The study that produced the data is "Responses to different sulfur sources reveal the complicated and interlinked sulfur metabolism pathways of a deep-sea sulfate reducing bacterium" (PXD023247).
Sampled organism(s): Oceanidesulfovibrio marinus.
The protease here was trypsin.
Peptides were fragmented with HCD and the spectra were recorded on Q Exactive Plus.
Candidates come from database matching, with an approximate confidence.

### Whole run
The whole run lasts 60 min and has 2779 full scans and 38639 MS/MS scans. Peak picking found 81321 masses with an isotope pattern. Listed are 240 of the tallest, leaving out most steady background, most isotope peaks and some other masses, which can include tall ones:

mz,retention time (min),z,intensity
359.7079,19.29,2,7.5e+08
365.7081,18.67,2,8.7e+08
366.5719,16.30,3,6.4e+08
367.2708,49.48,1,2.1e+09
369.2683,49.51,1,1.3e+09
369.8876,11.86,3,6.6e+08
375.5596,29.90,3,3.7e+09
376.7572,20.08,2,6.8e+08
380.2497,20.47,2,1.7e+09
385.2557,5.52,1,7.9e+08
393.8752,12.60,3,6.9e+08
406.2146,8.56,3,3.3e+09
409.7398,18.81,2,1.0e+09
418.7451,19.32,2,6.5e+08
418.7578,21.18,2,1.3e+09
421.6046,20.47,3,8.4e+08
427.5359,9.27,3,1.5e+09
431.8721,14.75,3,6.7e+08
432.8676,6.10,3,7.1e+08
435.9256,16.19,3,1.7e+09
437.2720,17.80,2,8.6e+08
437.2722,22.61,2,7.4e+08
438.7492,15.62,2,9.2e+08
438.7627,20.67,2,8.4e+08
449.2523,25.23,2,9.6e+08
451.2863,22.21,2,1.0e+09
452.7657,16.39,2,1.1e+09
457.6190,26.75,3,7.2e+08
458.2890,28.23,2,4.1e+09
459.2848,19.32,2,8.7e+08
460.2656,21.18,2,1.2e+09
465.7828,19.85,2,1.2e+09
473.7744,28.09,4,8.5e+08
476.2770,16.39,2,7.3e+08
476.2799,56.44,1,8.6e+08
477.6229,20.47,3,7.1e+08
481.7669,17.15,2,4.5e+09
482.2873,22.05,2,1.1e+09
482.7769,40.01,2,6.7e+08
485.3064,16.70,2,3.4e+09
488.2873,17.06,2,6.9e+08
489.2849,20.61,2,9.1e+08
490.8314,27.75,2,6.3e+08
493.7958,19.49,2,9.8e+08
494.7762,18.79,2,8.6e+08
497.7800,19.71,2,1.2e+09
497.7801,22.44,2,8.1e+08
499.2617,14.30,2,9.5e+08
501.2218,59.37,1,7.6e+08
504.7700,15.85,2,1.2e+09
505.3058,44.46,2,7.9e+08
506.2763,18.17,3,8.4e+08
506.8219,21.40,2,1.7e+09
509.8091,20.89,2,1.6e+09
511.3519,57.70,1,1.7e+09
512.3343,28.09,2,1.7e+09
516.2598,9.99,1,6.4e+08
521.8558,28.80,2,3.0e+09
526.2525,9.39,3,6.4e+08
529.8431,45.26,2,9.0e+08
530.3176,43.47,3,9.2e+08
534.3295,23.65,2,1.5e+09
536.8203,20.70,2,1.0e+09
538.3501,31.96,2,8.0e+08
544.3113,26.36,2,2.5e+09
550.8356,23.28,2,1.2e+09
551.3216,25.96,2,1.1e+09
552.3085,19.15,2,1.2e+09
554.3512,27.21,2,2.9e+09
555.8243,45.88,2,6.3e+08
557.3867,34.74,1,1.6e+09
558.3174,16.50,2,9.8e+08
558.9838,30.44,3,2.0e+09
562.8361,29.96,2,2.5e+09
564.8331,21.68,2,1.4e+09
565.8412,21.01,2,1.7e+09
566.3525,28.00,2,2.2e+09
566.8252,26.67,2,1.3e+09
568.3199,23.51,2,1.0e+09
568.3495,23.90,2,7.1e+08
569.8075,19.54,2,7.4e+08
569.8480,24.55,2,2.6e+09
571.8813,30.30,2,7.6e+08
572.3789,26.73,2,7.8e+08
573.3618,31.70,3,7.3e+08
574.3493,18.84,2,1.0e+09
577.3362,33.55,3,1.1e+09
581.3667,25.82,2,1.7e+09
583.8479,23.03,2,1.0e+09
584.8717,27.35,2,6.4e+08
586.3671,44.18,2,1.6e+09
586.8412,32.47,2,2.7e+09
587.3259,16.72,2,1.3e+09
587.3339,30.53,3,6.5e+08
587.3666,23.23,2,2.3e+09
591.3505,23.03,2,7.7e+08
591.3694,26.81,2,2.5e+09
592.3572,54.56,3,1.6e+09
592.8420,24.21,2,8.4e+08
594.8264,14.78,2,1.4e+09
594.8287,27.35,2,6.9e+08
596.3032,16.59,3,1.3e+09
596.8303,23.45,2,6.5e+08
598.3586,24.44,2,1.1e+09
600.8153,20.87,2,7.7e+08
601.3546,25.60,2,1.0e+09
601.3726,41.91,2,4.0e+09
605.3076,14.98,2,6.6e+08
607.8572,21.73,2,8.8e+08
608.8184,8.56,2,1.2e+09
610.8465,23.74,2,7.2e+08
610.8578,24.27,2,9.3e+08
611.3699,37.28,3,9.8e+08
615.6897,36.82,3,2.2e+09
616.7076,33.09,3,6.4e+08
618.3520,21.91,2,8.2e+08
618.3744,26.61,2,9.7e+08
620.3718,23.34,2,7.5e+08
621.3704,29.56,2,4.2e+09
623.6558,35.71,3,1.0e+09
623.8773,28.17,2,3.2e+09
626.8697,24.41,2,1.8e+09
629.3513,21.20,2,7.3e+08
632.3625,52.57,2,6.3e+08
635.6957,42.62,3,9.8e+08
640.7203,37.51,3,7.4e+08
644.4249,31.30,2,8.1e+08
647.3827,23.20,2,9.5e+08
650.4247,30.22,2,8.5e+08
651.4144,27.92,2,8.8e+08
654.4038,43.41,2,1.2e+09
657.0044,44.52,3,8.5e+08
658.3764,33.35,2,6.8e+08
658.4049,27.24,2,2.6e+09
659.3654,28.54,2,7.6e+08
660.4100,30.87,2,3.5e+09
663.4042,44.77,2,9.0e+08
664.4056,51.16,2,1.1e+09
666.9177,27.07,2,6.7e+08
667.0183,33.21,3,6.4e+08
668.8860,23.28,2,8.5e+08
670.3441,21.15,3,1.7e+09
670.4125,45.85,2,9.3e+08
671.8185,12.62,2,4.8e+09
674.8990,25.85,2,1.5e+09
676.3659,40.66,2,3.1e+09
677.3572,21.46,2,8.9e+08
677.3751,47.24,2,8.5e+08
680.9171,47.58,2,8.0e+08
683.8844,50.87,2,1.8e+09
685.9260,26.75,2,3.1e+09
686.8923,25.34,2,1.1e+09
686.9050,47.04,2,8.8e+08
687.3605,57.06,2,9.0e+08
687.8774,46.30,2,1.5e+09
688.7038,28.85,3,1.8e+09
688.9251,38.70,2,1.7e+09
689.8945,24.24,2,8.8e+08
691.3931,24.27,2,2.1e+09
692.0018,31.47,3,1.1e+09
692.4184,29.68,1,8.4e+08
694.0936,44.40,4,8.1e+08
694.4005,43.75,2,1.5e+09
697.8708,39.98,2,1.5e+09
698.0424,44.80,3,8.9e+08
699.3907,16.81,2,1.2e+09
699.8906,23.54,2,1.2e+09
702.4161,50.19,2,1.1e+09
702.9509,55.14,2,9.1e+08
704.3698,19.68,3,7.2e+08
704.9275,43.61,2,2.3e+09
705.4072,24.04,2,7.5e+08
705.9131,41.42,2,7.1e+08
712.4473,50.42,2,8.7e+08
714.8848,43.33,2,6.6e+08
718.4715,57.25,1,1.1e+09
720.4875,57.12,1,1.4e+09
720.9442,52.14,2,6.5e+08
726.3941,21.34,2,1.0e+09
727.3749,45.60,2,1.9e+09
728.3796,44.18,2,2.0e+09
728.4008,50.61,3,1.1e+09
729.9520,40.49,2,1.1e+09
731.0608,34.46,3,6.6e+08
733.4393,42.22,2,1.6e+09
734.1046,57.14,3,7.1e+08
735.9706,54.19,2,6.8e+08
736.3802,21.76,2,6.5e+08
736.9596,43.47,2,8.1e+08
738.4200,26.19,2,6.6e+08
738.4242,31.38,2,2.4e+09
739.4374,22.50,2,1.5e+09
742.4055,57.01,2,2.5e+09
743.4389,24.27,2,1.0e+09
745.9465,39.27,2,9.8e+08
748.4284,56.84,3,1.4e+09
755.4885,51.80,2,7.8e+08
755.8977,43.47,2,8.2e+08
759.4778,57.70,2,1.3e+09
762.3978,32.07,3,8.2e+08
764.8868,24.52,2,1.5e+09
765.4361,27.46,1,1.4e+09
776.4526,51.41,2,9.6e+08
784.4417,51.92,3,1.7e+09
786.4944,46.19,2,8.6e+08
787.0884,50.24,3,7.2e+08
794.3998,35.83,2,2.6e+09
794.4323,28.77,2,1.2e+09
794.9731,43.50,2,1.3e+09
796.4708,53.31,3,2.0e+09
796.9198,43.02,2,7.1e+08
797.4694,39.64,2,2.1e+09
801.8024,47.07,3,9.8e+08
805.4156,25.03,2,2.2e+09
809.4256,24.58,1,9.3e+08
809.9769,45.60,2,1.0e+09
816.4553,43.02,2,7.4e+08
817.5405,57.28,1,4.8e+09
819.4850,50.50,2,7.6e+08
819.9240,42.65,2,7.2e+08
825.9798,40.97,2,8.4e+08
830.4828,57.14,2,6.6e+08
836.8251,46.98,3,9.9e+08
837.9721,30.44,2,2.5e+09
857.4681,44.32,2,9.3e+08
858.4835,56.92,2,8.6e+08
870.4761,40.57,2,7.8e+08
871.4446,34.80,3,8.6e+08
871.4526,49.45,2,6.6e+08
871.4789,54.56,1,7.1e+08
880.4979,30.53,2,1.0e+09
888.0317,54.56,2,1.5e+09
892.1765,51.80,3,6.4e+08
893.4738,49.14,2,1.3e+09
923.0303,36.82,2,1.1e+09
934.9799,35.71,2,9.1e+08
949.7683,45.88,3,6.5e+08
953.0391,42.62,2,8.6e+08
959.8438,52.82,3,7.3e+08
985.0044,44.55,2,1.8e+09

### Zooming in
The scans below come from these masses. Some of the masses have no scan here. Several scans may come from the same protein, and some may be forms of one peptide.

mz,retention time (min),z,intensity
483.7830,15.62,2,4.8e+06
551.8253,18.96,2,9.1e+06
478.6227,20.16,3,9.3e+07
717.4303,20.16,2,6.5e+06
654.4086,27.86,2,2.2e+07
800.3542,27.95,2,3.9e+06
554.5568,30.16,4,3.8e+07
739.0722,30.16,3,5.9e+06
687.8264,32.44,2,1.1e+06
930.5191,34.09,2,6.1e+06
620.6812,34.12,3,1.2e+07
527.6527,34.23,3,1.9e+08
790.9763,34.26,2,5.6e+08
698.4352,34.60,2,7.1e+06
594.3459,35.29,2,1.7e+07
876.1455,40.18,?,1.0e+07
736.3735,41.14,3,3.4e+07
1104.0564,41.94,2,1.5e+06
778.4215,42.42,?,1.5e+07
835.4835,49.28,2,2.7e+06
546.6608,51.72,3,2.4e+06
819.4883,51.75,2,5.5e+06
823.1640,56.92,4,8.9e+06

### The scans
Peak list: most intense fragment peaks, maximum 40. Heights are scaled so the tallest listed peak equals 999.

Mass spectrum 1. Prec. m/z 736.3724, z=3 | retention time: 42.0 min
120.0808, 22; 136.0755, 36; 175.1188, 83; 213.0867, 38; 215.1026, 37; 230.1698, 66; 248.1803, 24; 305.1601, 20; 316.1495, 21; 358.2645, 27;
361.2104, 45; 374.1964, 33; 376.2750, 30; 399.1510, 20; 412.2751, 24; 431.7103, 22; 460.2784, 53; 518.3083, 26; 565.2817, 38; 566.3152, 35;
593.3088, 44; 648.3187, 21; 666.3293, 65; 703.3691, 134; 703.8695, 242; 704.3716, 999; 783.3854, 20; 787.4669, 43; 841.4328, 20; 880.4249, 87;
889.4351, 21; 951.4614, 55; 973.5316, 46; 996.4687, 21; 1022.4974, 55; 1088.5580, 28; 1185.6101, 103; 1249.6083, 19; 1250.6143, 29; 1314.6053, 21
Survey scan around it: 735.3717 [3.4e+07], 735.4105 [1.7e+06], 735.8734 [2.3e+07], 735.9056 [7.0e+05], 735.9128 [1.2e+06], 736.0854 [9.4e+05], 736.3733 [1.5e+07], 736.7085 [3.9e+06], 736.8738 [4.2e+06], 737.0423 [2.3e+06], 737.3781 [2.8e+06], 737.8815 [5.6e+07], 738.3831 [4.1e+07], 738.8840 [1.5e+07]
Annotated peaks: 136.0755 (imm(Y)) | 175.1188 (y(1)) | 230.1698 (intact tag) | 316.1495 (internal-TVD) | 399.1510 (internal-PDGE) | 565.2817 (b(3)) | 593.3088 (y(11)^2+) | 648.3187 (b(4)-H2O) | 666.3293 (b(4)) | 787.4669 (y(7)) | 880.4249 (b(6)) | 951.4614 (b(7)) | 973.5316 (y(9)) | 1022.4974 (b(8)) | 1088.5580 (y(10)) | 1185.6101 (y(11))
Potential peptides: {"[TMT6plex]-DGYTVDAAPDGESAVELLR": "99%"}
Protein: Sigma-54-dependent Fis family transcriptional regulator (E8L03_15905, A0ABX6NIA7)

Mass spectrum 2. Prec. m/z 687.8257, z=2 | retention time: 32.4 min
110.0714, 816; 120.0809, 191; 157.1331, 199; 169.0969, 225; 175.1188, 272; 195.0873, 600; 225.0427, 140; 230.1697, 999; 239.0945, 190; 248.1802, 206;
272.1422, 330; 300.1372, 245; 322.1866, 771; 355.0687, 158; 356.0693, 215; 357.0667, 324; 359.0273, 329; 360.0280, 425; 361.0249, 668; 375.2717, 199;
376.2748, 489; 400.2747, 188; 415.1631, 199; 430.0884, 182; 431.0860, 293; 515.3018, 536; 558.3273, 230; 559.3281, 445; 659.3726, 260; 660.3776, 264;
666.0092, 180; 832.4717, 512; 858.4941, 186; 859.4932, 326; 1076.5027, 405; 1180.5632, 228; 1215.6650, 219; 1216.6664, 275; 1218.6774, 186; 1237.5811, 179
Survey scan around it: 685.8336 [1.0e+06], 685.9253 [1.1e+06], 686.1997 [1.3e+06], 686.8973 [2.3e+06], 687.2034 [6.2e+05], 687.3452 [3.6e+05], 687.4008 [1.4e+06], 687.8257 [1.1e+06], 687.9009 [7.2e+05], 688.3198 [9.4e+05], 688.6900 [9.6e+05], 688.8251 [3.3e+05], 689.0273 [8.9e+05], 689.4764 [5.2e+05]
Annotated peaks: 110.0714 (imm(H)) | 120.0809 (imm(F)) | 175.1188 (y(1)) | 195.0873 (b(2)) | 322.1866 (y(2)) | 1180.5632 (y(10)) | 1237.5811 (y(11))
Potential peptides: {"HGPEGLEAFDFR": "70%", "anything else": "30%"}
Protein: histidine kinase (DQK91_09320, A0A6P1ZGG1), if the peptide is right

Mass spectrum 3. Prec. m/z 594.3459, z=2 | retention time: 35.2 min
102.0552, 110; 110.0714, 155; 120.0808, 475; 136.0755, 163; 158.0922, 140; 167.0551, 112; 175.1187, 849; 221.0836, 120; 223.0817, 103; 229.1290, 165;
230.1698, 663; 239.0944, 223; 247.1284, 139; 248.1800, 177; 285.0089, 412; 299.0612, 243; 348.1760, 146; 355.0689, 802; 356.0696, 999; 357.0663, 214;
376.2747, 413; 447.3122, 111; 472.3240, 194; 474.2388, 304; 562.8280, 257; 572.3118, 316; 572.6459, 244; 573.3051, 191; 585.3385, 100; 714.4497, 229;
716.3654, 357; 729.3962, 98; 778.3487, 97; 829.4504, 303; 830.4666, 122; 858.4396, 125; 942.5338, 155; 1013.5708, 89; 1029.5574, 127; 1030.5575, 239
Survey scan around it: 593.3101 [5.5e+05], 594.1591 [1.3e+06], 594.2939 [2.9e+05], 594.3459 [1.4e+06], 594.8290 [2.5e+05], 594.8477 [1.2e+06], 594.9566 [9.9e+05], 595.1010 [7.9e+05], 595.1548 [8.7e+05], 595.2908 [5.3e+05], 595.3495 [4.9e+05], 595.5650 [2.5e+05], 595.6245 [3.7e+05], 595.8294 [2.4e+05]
Annotated peaks: 102.0552 (imm(E)) | 158.0922 (y(1)-NH3) | 175.1187 (y(1)) | 229.1290 (y(2)-NH3) | 230.1698 (intact tag) | 472.3240 (y(4)) | 474.2388 (b(2)) | 585.3385 (precursor-H2O^2+) | 714.4497 (y(6)) | 716.3654 (b(4)) | 829.4504 (b(5)) | 942.5338 (b(6)) | 1013.5708 (b(7))
Potential peptides: {"[TMT6plex]-EDIELLAR": "99%"}
Protein: Sigma-54-dependent Fis family transcriptional regulator (E8L03_15905, A0ABX6NIA7)
Likely co-fragmented peptide: [TMT6plex]-VEDVGEFSQDIC[Carbamidomethyl]R [z=3] - 573.3051 (b(3)) | 729.3962 (b(5)) | 778.3487 (y(6)) | 858.4396 (b(6))

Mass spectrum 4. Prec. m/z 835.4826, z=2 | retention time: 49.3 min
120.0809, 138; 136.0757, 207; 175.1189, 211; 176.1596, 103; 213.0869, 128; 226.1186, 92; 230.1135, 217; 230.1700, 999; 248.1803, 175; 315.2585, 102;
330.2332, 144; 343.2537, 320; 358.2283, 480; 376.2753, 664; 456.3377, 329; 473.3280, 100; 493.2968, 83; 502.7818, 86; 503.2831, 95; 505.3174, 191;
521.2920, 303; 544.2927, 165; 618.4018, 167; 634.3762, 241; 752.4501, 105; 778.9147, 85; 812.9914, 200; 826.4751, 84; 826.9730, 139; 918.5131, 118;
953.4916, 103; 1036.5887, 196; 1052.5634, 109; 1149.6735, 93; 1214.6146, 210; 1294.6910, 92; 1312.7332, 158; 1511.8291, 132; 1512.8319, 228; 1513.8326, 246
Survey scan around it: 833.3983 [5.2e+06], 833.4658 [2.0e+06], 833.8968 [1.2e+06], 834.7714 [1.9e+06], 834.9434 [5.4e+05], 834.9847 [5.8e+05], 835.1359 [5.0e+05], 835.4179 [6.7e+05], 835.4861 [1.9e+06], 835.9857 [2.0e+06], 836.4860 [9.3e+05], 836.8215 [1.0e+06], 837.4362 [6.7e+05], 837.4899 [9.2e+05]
Annotated peaks: 136.0757 (imm(Y)) | 230.1700 (intact tag) | 330.2332 (a(1)) | 358.2283 (b(1)) | 376.2753 (y(1)) | 493.2968 (a(2)) | 503.2831 (b(2)-H2O) | 505.3174 (y(2)) | 521.2920 (b(2)) | 618.4018 (y(3)) | 634.3762 (b(3)) | 826.4751 (precursor-H2O^2+) | 826.9730 (precursor-NH3^2+) | 918.5131 (y(5)-NH3) | 953.4916 (b(5)) | 1036.5887 (y(6)) | 1052.5634 (b(6)) | 1149.6735 (y(7)) | 1294.6910 (b(8)) | 1312.7332 (y(8))
Potential peptides: {"[TMT6plex]-QYITW[Dioxidation]VLEK[TMT6plex]": "90%"}
Protein: Sigma-54-dependent Fis family transcriptional regulator (E8L03_15905, A0ABX6NIA7)

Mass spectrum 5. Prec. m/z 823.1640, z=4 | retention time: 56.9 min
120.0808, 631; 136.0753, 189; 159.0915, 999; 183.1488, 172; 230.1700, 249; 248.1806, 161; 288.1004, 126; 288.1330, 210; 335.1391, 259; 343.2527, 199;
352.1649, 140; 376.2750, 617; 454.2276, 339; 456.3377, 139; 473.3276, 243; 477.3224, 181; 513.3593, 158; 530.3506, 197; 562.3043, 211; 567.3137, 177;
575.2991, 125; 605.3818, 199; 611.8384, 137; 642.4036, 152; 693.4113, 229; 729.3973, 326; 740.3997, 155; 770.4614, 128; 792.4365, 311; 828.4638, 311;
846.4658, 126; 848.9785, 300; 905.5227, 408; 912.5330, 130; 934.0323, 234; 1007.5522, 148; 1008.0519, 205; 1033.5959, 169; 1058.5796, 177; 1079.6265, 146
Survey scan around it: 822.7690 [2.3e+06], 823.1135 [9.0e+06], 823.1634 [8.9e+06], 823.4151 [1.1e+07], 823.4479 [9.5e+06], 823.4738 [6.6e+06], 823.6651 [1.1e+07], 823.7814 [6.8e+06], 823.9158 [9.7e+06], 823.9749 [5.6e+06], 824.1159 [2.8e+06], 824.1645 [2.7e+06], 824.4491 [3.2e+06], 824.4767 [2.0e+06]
Annotated peaks: 120.0808 (imm(F)) | 230.1700 (intact tag) | 376.2750 (y(1)) | 477.3224 (y(2)) | 513.3593 (b(3)) | 605.3818 (y(3)) | 642.4036 (b(4)) | 770.4614 (b(5)) | 1033.5959 (y(7))
Potential peptides: {"[TMT6plex]-GLLEQADGGTFFLDEIGDM[Oxidation]PLSMQTK[TMT6plex] as its M+2 isotope": "70%", "[TMT6plex]-GLLEQADGGTFFLDEIGDMPLSM[Oxidation]QTK[TMT6plex] as its M+2 isotope": "10%", "anything else": "20%"}
The site of the modification is ambiguous.
Protein: Sigma-54-dependent Fis family transcriptional regulator (E8L03_15905, A0ABX6NIA7), if the peptide is right

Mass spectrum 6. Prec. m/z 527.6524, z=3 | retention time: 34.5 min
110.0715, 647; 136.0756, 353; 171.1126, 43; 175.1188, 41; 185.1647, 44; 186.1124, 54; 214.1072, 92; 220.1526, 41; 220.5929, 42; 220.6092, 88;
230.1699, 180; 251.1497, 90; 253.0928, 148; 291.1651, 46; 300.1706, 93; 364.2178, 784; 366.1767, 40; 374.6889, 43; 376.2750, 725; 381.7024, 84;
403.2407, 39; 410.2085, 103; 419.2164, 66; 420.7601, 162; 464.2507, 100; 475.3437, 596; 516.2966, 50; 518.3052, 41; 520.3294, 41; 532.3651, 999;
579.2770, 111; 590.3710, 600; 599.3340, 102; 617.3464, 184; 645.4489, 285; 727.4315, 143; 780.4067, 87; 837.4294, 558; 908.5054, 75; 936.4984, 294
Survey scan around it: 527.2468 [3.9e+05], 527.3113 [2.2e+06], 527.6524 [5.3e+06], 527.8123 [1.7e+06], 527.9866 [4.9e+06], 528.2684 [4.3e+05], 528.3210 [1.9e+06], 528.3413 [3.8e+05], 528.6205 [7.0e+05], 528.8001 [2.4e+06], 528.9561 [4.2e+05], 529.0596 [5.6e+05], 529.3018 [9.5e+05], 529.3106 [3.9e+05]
Annotated peaks: 136.0756 (imm(Y)) | 171.1126 (internal-IG) | 230.1699 (intact tag) | 376.2750 (y(1)) | 475.3437 (y(2)) | 516.2966 (b(3)) | 532.3651 (y(3)) | 599.3340 (b(4)-H2O) | 617.3464 (b(4)) | 645.4489 (y(4)) | 780.4067 (b(5)) | 837.4294 (b(6)) | 908.5054 (a(7)) | 936.4984 (b(7))
Potential peptides: {"[TMT6plex]-ANTTYGVIGVK[TMT6plex]": "99%"}
Protein: Small ribosomal subunit protein uS3 (rpsC, A0A6P1ZF95)

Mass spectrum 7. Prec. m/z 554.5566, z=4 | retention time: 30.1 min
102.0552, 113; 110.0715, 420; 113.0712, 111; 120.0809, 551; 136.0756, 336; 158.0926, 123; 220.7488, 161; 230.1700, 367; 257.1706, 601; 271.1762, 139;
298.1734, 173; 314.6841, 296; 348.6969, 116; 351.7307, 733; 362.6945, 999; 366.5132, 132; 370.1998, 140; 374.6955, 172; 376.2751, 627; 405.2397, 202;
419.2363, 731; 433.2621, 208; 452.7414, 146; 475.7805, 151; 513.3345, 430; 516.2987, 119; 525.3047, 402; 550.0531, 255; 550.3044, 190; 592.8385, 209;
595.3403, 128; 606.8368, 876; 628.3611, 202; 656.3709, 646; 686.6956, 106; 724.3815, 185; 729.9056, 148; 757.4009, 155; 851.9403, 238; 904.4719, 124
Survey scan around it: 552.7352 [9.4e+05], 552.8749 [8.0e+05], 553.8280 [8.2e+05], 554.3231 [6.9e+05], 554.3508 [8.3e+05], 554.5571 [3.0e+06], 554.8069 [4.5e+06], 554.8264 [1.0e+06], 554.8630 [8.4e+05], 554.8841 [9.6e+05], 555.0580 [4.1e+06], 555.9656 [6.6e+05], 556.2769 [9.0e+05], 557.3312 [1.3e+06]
Annotated peaks: 102.0552 (imm(E)) | 110.0715 (imm(H)) | 120.0809 (imm(F)) | 136.0756 (imm(Y)) | 230.1700 (intact tag) | 257.1706 (y(2)^2+) | 314.6841 (y(3)^2+) | 351.7307 (b(2)^2+) | 370.1998 (y(4)-H2O^2+) | 376.2751 (y(1)) | 433.2621 (b(3)^2+) | 452.7414 (y(5)^2+) | 513.3345 (y(2)) | 516.2987 (b(5)-H2O^2+) | 525.3047 (b(5)^2+) | 550.0531 (precursor-H2O^4+) | 550.3044 (precursor-H2O^4+ 13C) | 606.8368 (b(6)^2+) | 628.3611 (y(3)) | 656.3709 (b(7)^2+) | 729.9056 (b(8)^2+) | 757.4009 (y(4)) | 851.9403 (b(10)^2+) | 904.4719 (y(5))
Potential peptides: {"[TMT6plex]-K[TMT6plex]DYPSYVFEDHK[TMT6plex]": "99%"}
Protein: Small ribosomal subunit protein uS3 (rpsC, A0A6P1ZF95)

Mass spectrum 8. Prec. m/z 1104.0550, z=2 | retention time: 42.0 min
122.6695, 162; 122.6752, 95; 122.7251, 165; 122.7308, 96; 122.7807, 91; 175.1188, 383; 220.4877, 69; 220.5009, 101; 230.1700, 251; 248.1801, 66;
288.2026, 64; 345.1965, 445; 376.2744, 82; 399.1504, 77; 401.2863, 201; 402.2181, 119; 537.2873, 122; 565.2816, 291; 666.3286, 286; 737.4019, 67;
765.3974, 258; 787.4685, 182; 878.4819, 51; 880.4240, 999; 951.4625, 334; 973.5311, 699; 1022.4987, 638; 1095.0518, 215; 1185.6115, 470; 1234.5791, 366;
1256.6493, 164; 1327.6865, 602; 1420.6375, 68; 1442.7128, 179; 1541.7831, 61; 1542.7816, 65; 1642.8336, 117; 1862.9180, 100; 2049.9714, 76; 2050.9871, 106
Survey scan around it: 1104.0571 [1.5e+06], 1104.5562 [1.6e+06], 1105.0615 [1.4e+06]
The same neutral mass as scan 1, at another charge and at about the same time. Recurring here: that scan's b(4), b(6), b(7), b(8), y(1), y(7), y(9) and y(11).
Annotated peaks: 175.1188 (y(1)) | 230.1700 (intact tag) | 288.2026 (y(2)) | 345.1965 (b(1)) | 399.1504 (internal-PDGE) | 401.2863 (y(3)) | 402.2181 (b(2)) | 537.2873 (a(3)) | 565.2816 (b(3)) | 666.3286 (b(4)) | 737.4019 (a(5)) | 765.3974 (b(5)) | 787.4685 (y(7)) | 880.4240 (b(6)) | 951.4625 (b(7)) | 973.5311 (y(9)) | 1022.4987 (b(8)) | 1095.0518 (precursor-H2O^2+) | 1185.6115 (y(11)) | 1234.5791 (b(10)) | 1256.6493 (y(12)) | 1327.6865 (y(13)) | 1420.6375 (b(12)) | 1442.7128 (y(14)) | 1541.7831 (y(15)) | 1542.7816 (y(15) 13C) | 1642.8336 (y(16)) | 1862.9180 (y(18))
Potential peptides: {"[TMT6plex]-DGYTVDAAPDGESAVELLR": "99%"}
Protein: Sigma-54-dependent Fis family transcriptional regulator (E8L03_15905, A0ABX6NIA7)

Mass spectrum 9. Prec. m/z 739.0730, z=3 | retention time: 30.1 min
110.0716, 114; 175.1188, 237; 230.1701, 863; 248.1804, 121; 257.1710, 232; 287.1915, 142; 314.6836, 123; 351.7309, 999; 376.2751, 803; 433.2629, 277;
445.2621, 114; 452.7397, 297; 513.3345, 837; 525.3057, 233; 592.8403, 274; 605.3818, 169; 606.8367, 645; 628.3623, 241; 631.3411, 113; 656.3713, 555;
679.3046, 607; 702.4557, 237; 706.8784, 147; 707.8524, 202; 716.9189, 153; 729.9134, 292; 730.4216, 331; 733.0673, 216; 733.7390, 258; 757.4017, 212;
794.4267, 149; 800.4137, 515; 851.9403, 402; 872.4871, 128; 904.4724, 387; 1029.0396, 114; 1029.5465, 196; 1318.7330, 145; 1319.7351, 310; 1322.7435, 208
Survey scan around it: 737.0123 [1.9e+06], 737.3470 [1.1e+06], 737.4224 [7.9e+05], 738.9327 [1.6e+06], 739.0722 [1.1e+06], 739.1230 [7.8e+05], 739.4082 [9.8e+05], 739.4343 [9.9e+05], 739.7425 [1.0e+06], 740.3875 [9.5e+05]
Same neutral mass as scan 7, in a different charge state and at about the same time. Shared peaks include scan 7's y(1), y(2), y(2)^2+, y(3), y(3)^2+, y(4), y(5) and y(5)^2+.
Annotated peaks: 110.0716 (imm(H)) | 230.1701 (intact tag) | 257.1710 (y(2)^2+) | 314.6836 (y(3)^2+) | 351.7309 (b(2)^2+) | 376.2751 (y(1)) | 433.2629 (b(3)^2+) | 452.7397 (y(5)^2+) | 513.3345 (y(2)) | 525.3057 (b(5)^2+) | 606.8367 (b(6)^2+) | 628.3623 (y(3)) | 656.3713 (b(7)^2+) | 702.4557 (b(2)) | 733.0673 (precursor-H2O^3+) | 757.4017 (y(4)) | 794.4267 (b(9)^2+) | 851.9403 (b(10)^2+) | 904.4724 (y(5))
Potential peptides: {"[TMT6plex]-K[TMT6plex]DYPSYVFEDHK[TMT6plex]": "99%"}
Protein: Small ribosomal subunit protein uS3 (rpsC, A0A6P1ZF95)
Likely co-fragmented peptide: [TMT6plex]-GGTWLQTQK[TMT6plex] [z=2] - 445.2621 (b(3)) | 605.3818 (y(3)) | 631.3411 (b(4)) | 872.4871 (b(6))

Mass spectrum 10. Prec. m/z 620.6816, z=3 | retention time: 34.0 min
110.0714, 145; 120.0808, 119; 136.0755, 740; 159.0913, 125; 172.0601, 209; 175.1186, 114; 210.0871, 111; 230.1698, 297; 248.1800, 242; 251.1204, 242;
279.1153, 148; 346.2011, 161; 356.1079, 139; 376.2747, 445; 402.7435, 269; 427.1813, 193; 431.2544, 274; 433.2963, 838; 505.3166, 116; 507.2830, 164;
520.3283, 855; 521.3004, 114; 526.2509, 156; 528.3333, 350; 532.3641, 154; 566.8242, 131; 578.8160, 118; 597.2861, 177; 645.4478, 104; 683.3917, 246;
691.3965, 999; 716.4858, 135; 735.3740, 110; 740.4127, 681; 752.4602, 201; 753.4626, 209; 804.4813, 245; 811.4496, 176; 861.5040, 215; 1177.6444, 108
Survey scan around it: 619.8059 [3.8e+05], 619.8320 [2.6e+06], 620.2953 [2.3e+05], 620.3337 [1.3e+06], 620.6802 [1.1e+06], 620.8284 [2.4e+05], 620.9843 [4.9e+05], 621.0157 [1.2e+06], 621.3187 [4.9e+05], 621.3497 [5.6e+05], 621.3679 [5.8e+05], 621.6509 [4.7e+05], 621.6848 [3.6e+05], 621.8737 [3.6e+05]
Annotated peaks: 136.0755 (imm(Y)) | 230.1698 (intact tag) | 376.2747 (y(1)) | 433.2963 (y(2)) | 520.3283 (y(3)) | 528.3333 (b(4)) | 683.3917 (y(4)) | 691.3965 (b(5)) | 740.4127 (y(5)) | 804.4813 (b(6)) | 811.4496 (y(6)) | 861.5040 (b(7)) | 1177.6444 (b(11))
Potential peptides: {"[TMT6plex]-AGGIYIGSTAGYSGK[TMT6plex]": "99%"}
Protein: Phosphotransacetylase family protein (DQK91_02045, A0A6P1ZLQ5)

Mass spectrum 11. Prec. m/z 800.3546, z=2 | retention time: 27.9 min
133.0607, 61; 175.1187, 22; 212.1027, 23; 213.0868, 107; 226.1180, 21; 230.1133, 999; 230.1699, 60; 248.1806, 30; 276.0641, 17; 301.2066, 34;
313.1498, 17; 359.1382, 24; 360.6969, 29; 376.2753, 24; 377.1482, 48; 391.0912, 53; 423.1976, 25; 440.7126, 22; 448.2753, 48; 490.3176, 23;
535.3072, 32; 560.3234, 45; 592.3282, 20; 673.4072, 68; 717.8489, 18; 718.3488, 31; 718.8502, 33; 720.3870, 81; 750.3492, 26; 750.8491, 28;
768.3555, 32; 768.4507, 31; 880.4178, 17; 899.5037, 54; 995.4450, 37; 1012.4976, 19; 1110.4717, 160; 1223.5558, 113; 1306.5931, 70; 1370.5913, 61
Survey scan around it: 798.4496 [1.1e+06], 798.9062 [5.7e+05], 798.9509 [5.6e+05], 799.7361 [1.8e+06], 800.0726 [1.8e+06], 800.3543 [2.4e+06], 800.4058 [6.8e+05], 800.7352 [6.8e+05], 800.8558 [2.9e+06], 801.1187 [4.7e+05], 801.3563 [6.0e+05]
Annotated peaks: 133.0607 (y(1)) | 212.1027 (y(2)-H2O) | 213.0868 (y(2)-NH3) | 230.1133 (y(2)) | 230.1699 (intact tag) | 276.0641 (internal-C[Carbamidomethyl]D) | 301.2066 (b(1)) | 313.1498 (y(3)-CH4SO) | 359.1382 (y(3)-H2O) | 377.1482 (y(3)) | 391.0912 (internal-C[Carbamidomethyl]DD) | 448.2753 (b(2)) | 535.3072 (b(3)) | 592.3282 (b(4)) | 720.3870 (b(5)) | 768.3555 (precursor-CH4SO^2+) | 880.4178 (b(6)) | 995.4450 (b(7)) | 1110.4717 (b(8)) | 1223.5558 (b(9)) | 1306.5931 (b(10)-CH4SO) | 1370.5913 (b(10))
Potential peptides: {"[TMT6plex]-AFSGQC[Carbamidomethyl]DDLM[Oxidation]PN": "99%"}
Protein: Phosphotransacetylase family protein (DQK91_02045, A0A6P1ZLQ5)

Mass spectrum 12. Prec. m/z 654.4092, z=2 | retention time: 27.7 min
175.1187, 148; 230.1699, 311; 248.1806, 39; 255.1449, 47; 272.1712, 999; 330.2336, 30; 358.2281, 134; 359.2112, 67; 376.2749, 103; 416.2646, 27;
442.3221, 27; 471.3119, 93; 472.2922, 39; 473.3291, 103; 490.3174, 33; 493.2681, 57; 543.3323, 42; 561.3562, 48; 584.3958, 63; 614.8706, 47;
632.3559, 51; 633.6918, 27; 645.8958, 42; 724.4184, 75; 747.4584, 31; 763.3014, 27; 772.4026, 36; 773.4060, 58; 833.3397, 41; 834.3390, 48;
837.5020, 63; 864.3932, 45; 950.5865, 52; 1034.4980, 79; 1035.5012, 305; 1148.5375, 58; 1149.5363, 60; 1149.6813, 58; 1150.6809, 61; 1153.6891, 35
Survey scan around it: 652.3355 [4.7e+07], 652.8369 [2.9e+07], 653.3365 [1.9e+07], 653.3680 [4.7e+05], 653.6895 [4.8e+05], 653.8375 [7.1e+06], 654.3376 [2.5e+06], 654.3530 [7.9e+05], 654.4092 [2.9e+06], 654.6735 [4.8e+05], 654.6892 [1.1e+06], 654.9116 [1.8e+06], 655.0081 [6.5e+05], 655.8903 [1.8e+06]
Annotated peaks: 230.1699 (intact tag) | 330.2336 (a(1)) | 358.2281 (b(1)) | 376.2749 (y(1)) | 471.3119 (b(2)) | 490.3174 (y(2)) | 561.3562 (y(3)) | 584.3958 (b(3)) | 645.8958 (precursor-NH3^2+) | 724.4184 (y(4)) | 747.4584 (b(4)) | 837.5020 (y(5)) | 950.5865 (y(6))
Potential peptides: {"[TMT6plex]-QIIYANK[TMT6plex]": "99%"}
Protein: histidine kinase (DQK91_09320, A0A6P1ZGG1)

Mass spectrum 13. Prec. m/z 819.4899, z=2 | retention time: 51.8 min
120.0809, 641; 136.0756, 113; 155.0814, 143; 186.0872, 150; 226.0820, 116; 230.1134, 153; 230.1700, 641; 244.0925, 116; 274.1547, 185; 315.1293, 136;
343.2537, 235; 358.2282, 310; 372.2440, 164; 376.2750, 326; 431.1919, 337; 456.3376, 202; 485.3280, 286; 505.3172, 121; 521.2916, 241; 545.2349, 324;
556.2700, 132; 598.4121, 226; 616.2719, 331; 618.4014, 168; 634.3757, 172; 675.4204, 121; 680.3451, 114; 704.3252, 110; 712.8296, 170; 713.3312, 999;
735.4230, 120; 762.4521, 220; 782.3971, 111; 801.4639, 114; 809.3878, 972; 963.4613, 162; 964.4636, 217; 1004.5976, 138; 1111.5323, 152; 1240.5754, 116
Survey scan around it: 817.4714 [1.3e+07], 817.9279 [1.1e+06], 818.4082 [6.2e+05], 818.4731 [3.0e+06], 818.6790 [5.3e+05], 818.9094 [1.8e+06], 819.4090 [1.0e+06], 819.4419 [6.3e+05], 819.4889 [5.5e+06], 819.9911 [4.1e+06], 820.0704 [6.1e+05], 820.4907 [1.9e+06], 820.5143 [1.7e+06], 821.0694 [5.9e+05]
Compared with scan 4, this peptide measures about 31.99 Da lighter. Recurring here: that scan's b(1), b(2), b(3), y(1), y(2) and y(3). Shifted by that mass: that scan's y(6) to 1004.5976.
Annotated peaks: 136.0756 (imm(Y)) | 230.1700 (intact tag) | 358.2282 (b(1)) | 376.2750 (y(1)) | 505.3172 (y(2)) | 521.2916 (b(2)) | 618.4014 (y(3)) | 634.3757 (b(3)) | 735.4230 (b(4)) | 1004.5976 (y(6))
Potential peptides: {"[TMT6plex]-QYITWVLEK[TMT6plex]": "99%"}
Protein: Sigma-54-dependent Fis family transcriptional regulator (E8L03_15905, A0ABX6NIA7)

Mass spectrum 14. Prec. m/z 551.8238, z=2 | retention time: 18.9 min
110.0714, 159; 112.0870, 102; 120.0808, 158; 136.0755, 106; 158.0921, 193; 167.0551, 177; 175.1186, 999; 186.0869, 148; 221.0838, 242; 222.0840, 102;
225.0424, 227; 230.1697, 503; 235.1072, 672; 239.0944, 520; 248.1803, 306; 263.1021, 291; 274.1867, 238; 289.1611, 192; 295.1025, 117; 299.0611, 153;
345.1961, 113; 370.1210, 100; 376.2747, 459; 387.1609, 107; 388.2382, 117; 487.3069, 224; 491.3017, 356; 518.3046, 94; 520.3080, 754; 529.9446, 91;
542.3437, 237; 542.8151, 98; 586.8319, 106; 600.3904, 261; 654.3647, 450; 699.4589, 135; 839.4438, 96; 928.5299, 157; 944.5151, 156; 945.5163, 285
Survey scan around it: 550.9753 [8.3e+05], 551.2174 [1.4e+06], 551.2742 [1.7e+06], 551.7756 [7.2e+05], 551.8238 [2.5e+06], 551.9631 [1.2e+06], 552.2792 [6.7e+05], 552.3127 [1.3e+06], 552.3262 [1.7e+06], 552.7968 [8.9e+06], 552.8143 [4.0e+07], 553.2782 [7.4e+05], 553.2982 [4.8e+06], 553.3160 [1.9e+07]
Annotated peaks: 112.0870 (imm(R-NH3)) | 158.0921 (y(1)-NH3) | 175.1186 (y(1)) | 230.1697 (intact tag) | 387.1609 (y(4)-NH3) | 388.2382 (b(2)) | 487.3069 (b(3)) | 542.8151 (precursor-H2O^2+) | 600.3904 (b(4)) | 699.4589 (b(5)) | 928.5299 (b(8))
Potential peptides: {"[TMT6plex]-SAVIVGGDR": "99%"}
Protein: Phosphotransacetylase family protein (DQK91_02045, A0A6P1ZLQ5)

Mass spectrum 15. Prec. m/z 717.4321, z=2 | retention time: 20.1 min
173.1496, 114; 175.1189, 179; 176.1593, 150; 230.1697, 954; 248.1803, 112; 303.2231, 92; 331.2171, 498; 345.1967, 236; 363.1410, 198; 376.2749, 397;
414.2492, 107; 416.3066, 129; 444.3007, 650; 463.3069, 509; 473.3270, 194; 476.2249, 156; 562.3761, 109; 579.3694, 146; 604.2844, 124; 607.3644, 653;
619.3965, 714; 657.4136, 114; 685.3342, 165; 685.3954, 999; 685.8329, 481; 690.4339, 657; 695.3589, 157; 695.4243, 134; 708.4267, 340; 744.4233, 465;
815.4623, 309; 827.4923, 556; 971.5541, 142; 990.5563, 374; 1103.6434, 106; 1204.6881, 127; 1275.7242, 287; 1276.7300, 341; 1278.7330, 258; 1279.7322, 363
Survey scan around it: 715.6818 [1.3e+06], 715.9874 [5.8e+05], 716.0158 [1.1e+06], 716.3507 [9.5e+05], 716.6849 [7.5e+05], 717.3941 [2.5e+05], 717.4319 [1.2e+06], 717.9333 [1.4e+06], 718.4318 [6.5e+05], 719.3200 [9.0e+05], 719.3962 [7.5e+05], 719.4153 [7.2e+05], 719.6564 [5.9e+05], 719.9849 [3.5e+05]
Annotated peaks: 230.1697 (intact tag) | 303.2231 (a(1)) | 331.2171 (b(1)) | 376.2749 (y(1)) | 414.2492 (y(6)^2+) | 416.3066 (a(2)) | 444.3007 (b(2)) | 463.3069 (y(2)) | 562.3761 (y(3)) | 579.3694 (a(3)) | 607.3644 (b(3)) | 619.3965 (y(4)) | 690.4339 (y(5)) | 708.4267 (precursor-H2O^2+) | 744.4233 (b(4)) | 815.4623 (b(5)) | 827.4923 (y(6)) | 971.5541 (b(7)) | 990.5563 (y(7)) | 1103.6434 (y(8))
Potential peptides: {"[TMT6plex]-TLYHAGVSK[TMT6plex]": "99%"}
Protein: Small ribosomal subunit protein uS3 (rpsC, A0A6P1ZF95)

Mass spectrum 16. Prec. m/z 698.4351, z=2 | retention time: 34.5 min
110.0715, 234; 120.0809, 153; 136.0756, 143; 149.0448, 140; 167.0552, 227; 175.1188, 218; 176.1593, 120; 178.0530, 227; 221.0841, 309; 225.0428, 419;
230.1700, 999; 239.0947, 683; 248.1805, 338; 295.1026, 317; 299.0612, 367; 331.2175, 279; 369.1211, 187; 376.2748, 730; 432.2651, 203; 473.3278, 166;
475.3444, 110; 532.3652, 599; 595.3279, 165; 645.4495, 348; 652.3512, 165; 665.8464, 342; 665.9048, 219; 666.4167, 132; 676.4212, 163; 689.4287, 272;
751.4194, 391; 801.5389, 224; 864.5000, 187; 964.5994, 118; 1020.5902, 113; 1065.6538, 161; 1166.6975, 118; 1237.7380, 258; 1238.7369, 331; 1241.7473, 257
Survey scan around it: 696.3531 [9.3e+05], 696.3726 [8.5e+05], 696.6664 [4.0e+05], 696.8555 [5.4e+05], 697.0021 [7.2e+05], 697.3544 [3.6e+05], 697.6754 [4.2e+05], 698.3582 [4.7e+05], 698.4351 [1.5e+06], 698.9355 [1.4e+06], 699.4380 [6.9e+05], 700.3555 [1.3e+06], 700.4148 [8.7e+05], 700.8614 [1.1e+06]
Compared with scan 6, the neutral mass is about 185.08 Da lighter. Shared peaks include that scan's y(1), y(2), y(3) and y(4). Shifted by that mass: scan 6's b(3) to 331.2175 (b(1) here), b(4) to 432.2651 (b(2) here), b(5) to 595.3279 (b(3) here), b(6) to 652.3512 (b(4) here), b(7) to 751.4194 (b(5) here).
Annotated peaks: 136.0756 (imm(Y)) | 230.1700 (intact tag) | 331.2175 (b(1)) | 376.2748 (y(1)) | 432.2651 (b(2)) | 475.3444 (y(2)) | 532.3652 (y(3)) | 595.3279 (b(3)) | 645.4495 (y(4)) | 652.3512 (b(4)) | 689.4287 (precursor-H2O^2+) | 751.4194 (b(5)) | 801.5389 (y(6)) | 864.5000 (b(6)) | 964.5994 (y(7)) | 1020.5902 (b(8)) | 1065.6538 (y(8))
Potential peptides: {"[TMT6plex]-TTYGVIGVK[TMT6plex]": "99%"}
Protein: Small ribosomal subunit protein uS3 (rpsC, A0A6P1ZF95)

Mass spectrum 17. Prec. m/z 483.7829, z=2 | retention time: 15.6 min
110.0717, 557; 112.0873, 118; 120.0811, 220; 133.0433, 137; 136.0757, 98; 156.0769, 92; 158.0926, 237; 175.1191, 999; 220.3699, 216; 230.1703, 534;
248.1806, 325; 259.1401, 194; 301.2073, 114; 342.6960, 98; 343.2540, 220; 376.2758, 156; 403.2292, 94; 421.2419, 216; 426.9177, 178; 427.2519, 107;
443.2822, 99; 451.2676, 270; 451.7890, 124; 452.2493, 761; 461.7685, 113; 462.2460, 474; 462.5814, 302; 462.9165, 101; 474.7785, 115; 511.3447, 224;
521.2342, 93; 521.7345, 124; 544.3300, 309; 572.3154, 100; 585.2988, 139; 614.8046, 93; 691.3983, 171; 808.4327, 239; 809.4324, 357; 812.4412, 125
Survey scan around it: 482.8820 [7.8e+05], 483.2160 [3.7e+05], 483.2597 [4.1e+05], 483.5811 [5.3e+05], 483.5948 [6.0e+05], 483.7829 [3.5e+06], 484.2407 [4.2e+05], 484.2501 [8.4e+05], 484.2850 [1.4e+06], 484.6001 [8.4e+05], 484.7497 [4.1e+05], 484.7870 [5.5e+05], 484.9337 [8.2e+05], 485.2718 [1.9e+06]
Annotated peaks: 112.0873 (imm(R-NH3)) | 120.0811 (imm(F)) | 158.0926 (y(1)-NH3) | 175.1191 (y(1)) | 230.1703 (intact tag) | 259.1401 (y(2)-NH3) | 301.2073 (b(1)) | 443.2822 (b(3)) | 474.7785 (precursor-H2O^2+) | 544.3300 (b(4)) | 691.3983 (b(5))
Potential peptides: {"[TMT6plex]-AAATFTR": "98%"}
Protein: ABC transporter permease (E8L03_09270, A0ABX6NEW3)

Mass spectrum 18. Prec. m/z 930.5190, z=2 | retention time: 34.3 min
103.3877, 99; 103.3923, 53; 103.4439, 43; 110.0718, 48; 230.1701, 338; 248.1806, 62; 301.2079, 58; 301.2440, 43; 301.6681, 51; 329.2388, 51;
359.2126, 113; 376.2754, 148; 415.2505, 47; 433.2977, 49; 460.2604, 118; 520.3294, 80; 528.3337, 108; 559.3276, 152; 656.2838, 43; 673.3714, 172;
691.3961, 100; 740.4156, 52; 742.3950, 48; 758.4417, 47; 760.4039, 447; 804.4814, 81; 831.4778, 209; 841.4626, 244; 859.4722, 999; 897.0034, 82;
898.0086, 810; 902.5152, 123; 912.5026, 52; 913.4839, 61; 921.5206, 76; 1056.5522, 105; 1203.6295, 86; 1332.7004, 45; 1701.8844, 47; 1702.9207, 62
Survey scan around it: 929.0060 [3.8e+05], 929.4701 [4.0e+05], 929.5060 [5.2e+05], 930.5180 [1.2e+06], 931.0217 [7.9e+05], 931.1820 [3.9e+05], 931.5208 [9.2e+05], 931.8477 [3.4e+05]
Same neutral mass as scan 10, at another charge and at about the same time. The peaks in common include that scan's b(4), b(5), b(6), y(1), y(2), y(3) and y(5).
Annotated peaks: 230.1701 (intact tag) | 301.2079 (b(1)) | 376.2754 (y(1)) | 415.2505 (b(3)) | 433.2977 (y(2)) | 520.3294 (y(3)) | 528.3337 (b(4)) | 691.3961 (b(5)) | 740.4156 (y(5)) | 804.4814 (b(6)) | 912.5026 (y(7)) | 921.5206 (precursor-H2O^2+) | 1056.5522 (y(9)) | 1332.7004 (y(11))
Potential peptides: {"[TMT6plex]-AGGIYIGSTAGYSGK[TMT6plex]": "98%"}
Protein: Phosphotransacetylase family protein (DQK91_02045, A0A6P1ZLQ5)

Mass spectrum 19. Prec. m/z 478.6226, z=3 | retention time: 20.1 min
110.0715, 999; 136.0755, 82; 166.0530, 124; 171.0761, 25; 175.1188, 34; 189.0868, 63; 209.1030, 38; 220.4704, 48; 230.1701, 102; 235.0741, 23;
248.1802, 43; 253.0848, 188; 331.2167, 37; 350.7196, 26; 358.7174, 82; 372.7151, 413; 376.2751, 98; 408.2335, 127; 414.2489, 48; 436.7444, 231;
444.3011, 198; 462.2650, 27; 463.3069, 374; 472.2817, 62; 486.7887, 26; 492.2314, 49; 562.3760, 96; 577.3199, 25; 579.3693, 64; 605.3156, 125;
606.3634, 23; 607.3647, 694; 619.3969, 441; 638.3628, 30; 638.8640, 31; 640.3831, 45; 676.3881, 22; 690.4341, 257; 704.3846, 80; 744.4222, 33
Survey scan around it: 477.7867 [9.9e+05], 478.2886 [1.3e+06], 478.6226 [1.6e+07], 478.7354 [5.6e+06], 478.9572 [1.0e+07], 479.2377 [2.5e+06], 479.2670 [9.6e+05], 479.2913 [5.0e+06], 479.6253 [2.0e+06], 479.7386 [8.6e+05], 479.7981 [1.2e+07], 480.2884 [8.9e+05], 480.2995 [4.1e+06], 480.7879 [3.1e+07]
Same neutral mass as scan 15, at another charge and at about the same time. Shared peaks include that scan's b(3), b(4), y(1), y(2), y(3), y(4), y(5) and y(6)^2+.
Annotated peaks: 110.0715 (imm(H)) | 136.0755 (imm(Y)) | 209.1030 (internal-HA) | 230.1701 (intact tag) | 331.2167 (b(1)) | 372.7151 (b(4)^2+) | 376.2751 (y(1)) | 408.2335 (b(5)^2+) | 414.2489 (y(6)^2+) | 436.7444 (b(6)^2+) | 444.3011 (b(2)) | 463.3069 (y(2)) | 562.3760 (y(3)) | 579.3693 (a(3)) | 607.3647 (b(3)) | 619.3969 (y(4)) | 690.4341 (y(5)) | 744.4222 (b(4))
Potential peptides: {"[TMT6plex]-TLYHAGVSK[TMT6plex]": "99%"}
Protein: Small ribosomal subunit protein uS3 (rpsC, A0A6P1ZF95)

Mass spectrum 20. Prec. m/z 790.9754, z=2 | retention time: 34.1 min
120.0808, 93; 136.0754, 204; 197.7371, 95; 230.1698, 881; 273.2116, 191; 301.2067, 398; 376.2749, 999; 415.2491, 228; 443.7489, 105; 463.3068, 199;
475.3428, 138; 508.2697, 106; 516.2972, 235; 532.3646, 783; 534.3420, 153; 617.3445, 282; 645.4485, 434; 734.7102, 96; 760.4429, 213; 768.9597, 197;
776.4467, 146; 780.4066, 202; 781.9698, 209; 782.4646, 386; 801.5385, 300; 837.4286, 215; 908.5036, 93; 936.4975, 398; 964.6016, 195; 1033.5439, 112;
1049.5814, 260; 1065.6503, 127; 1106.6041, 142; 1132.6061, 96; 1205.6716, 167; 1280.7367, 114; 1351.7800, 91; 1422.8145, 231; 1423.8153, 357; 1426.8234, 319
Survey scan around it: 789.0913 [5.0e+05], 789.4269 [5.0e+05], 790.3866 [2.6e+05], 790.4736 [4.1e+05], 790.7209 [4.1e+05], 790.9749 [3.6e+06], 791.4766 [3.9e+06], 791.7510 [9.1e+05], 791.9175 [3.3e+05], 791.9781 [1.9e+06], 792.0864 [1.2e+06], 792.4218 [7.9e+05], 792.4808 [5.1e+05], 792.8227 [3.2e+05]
Same neutral mass as scan 6, in a different charge state and at about the same time. Shared peaks include scan 6's b(4), b(5), b(6), b(7), y(1), y(2), y(3) and y(4).
Annotated peaks: 136.0754 (imm(Y)) | 230.1698 (intact tag) | 273.2116 (a(1)) | 301.2067 (b(1)) | 376.2749 (y(1)) | 415.2491 (b(2)) | 475.3428 (y(2)) | 516.2972 (b(3)) | 532.3646 (y(3)) | 617.3445 (b(4)) | 645.4485 (y(4)) | 780.4066 (b(5)) | 781.9698 (precursor-H2O^2+) | 782.4646 (precursor-NH3^2+) | 801.5385 (y(6)) | 837.4286 (b(6)) | 908.5036 (a(7)) | 936.4975 (b(7)) | 964.6016 (y(7)) | 1049.5814 (b(8)) | 1065.6503 (y(8)) | 1106.6041 (b(9)) | 1205.6716 (b(10)) | 1280.7367 (y(10))
Potential peptides: {"[TMT6plex]-ANTTYGVIGVK[TMT6plex]": "99%"}
Protein: Small ribosomal subunit protein uS3 (rpsC, A0A6P1ZF95)

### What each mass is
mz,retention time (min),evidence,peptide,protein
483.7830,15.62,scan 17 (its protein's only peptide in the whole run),[TMT6plex]-AAATFTR,ABC transporter permease (A0ABX6NEW3) (rests on one peptide)
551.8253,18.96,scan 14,[TMT6plex]-SAVIVGGDR,Phosphotransacetylase family protein (A0A6P1ZLQ5)
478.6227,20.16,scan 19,[TMT6plex]-TLYHAGVSK[TMT6plex],rpsC
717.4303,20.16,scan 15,[TMT6plex]-TLYHAGVSK[TMT6plex],rpsC
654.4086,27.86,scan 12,[TMT6plex]-QIIYANK[TMT6plex],histidine kinase (A0A6P1ZGG1)
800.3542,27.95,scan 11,[TMT6plex]-AFSGQC[Carbamidomethyl]DDLM[Oxidation]PN,Phosphotransacetylase family protein (A0A6P1ZLQ5)
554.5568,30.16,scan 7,[TMT6plex]-K[TMT6plex]DYPSYVFEDHK[TMT6plex],rpsC
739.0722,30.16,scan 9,[TMT6plex]-K[TMT6plex]DYPSYVFEDHK[TMT6plex],rpsC
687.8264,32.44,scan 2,HGPEGLEAFDFR (uncertain),"histidine kinase (A0A6P1ZGG1), if the peptide is right"
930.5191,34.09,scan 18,[TMT6plex]-AGGIYIGSTAGYSGK[TMT6plex],Phosphotransacetylase family protein (A0A6P1ZLQ5)
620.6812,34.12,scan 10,[TMT6plex]-AGGIYIGSTAGYSGK[TMT6plex],Phosphotransacetylase family protein (A0A6P1ZLQ5)
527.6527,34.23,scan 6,[TMT6plex]-ANTTYGVIGVK[TMT6plex],rpsC
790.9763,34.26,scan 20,[TMT6plex]-ANTTYGVIGVK[TMT6plex],rpsC
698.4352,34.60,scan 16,[TMT6plex]-TTYGVIGVK[TMT6plex],rpsC
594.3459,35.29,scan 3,[TMT6plex]-EDIELLAR,Sigma-54-dependent Fis family transcriptional regulator (A0ABX6NIA7)
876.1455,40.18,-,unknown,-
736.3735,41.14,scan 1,[TMT6plex]-DGYTVDAAPDGESAVELLR,Sigma-54-dependent Fis family transcriptional regulator (A0ABX6NIA7)
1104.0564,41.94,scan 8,[TMT6plex]-DGYTVDAAPDGESAVELLR,Sigma-54-dependent Fis family transcriptional regulator (A0ABX6NIA7)
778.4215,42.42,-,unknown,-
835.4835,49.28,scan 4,[TMT6plex]-QYITW[Dioxidation]VLEK[TMT6plex],Sigma-54-dependent Fis family transcriptional regulator (A0ABX6NIA7)
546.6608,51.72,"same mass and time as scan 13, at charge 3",[TMT6plex]-QYITWVLEK[TMT6plex],Sigma-54-dependent Fis family transcriptional regulator (A0ABX6NIA7)
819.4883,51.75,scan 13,[TMT6plex]-QYITWVLEK[TMT6plex],Sigma-54-dependent Fis family transcriptional regulator (A0ABX6NIA7)
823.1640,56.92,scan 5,[TMT6plex]-GLLEQADGGTFFLDEIGDM[Oxidation]PLSMQTK[TMT6plex] as its M+2 isotope (uncertain),"Sigma-54-dependent Fis family transcriptional regulator (A0ABX6NIA7), if the peptide is right"

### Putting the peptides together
- Scans 1, 3, 4, 8 and 13: 3 peptides of Sigma-54-dependent Fis family transcriptional regulator (E8L03_15905, A0ABX6NIA7). These scans cover residues 27-45, 320-327 and 415-423 of its 453 residues. Scan 5 may belong here too.
- Scans 6, 7, 9, 15, 16, 19 and 20: 4 peptides of Small ribosomal subunit protein uS3 (rpsC, A0A6P1ZF95). These scans cover residues 26-37, 45-53 and 188-198 of its 213 residues.
- Scans 10, 11, 14 and 18: 3 peptides of Phosphotransacetylase family protein (DQK91_02045, A0A6P1ZLQ5). These scans cover residues 2-16, 85-96 and 257-265 of its 354 residues.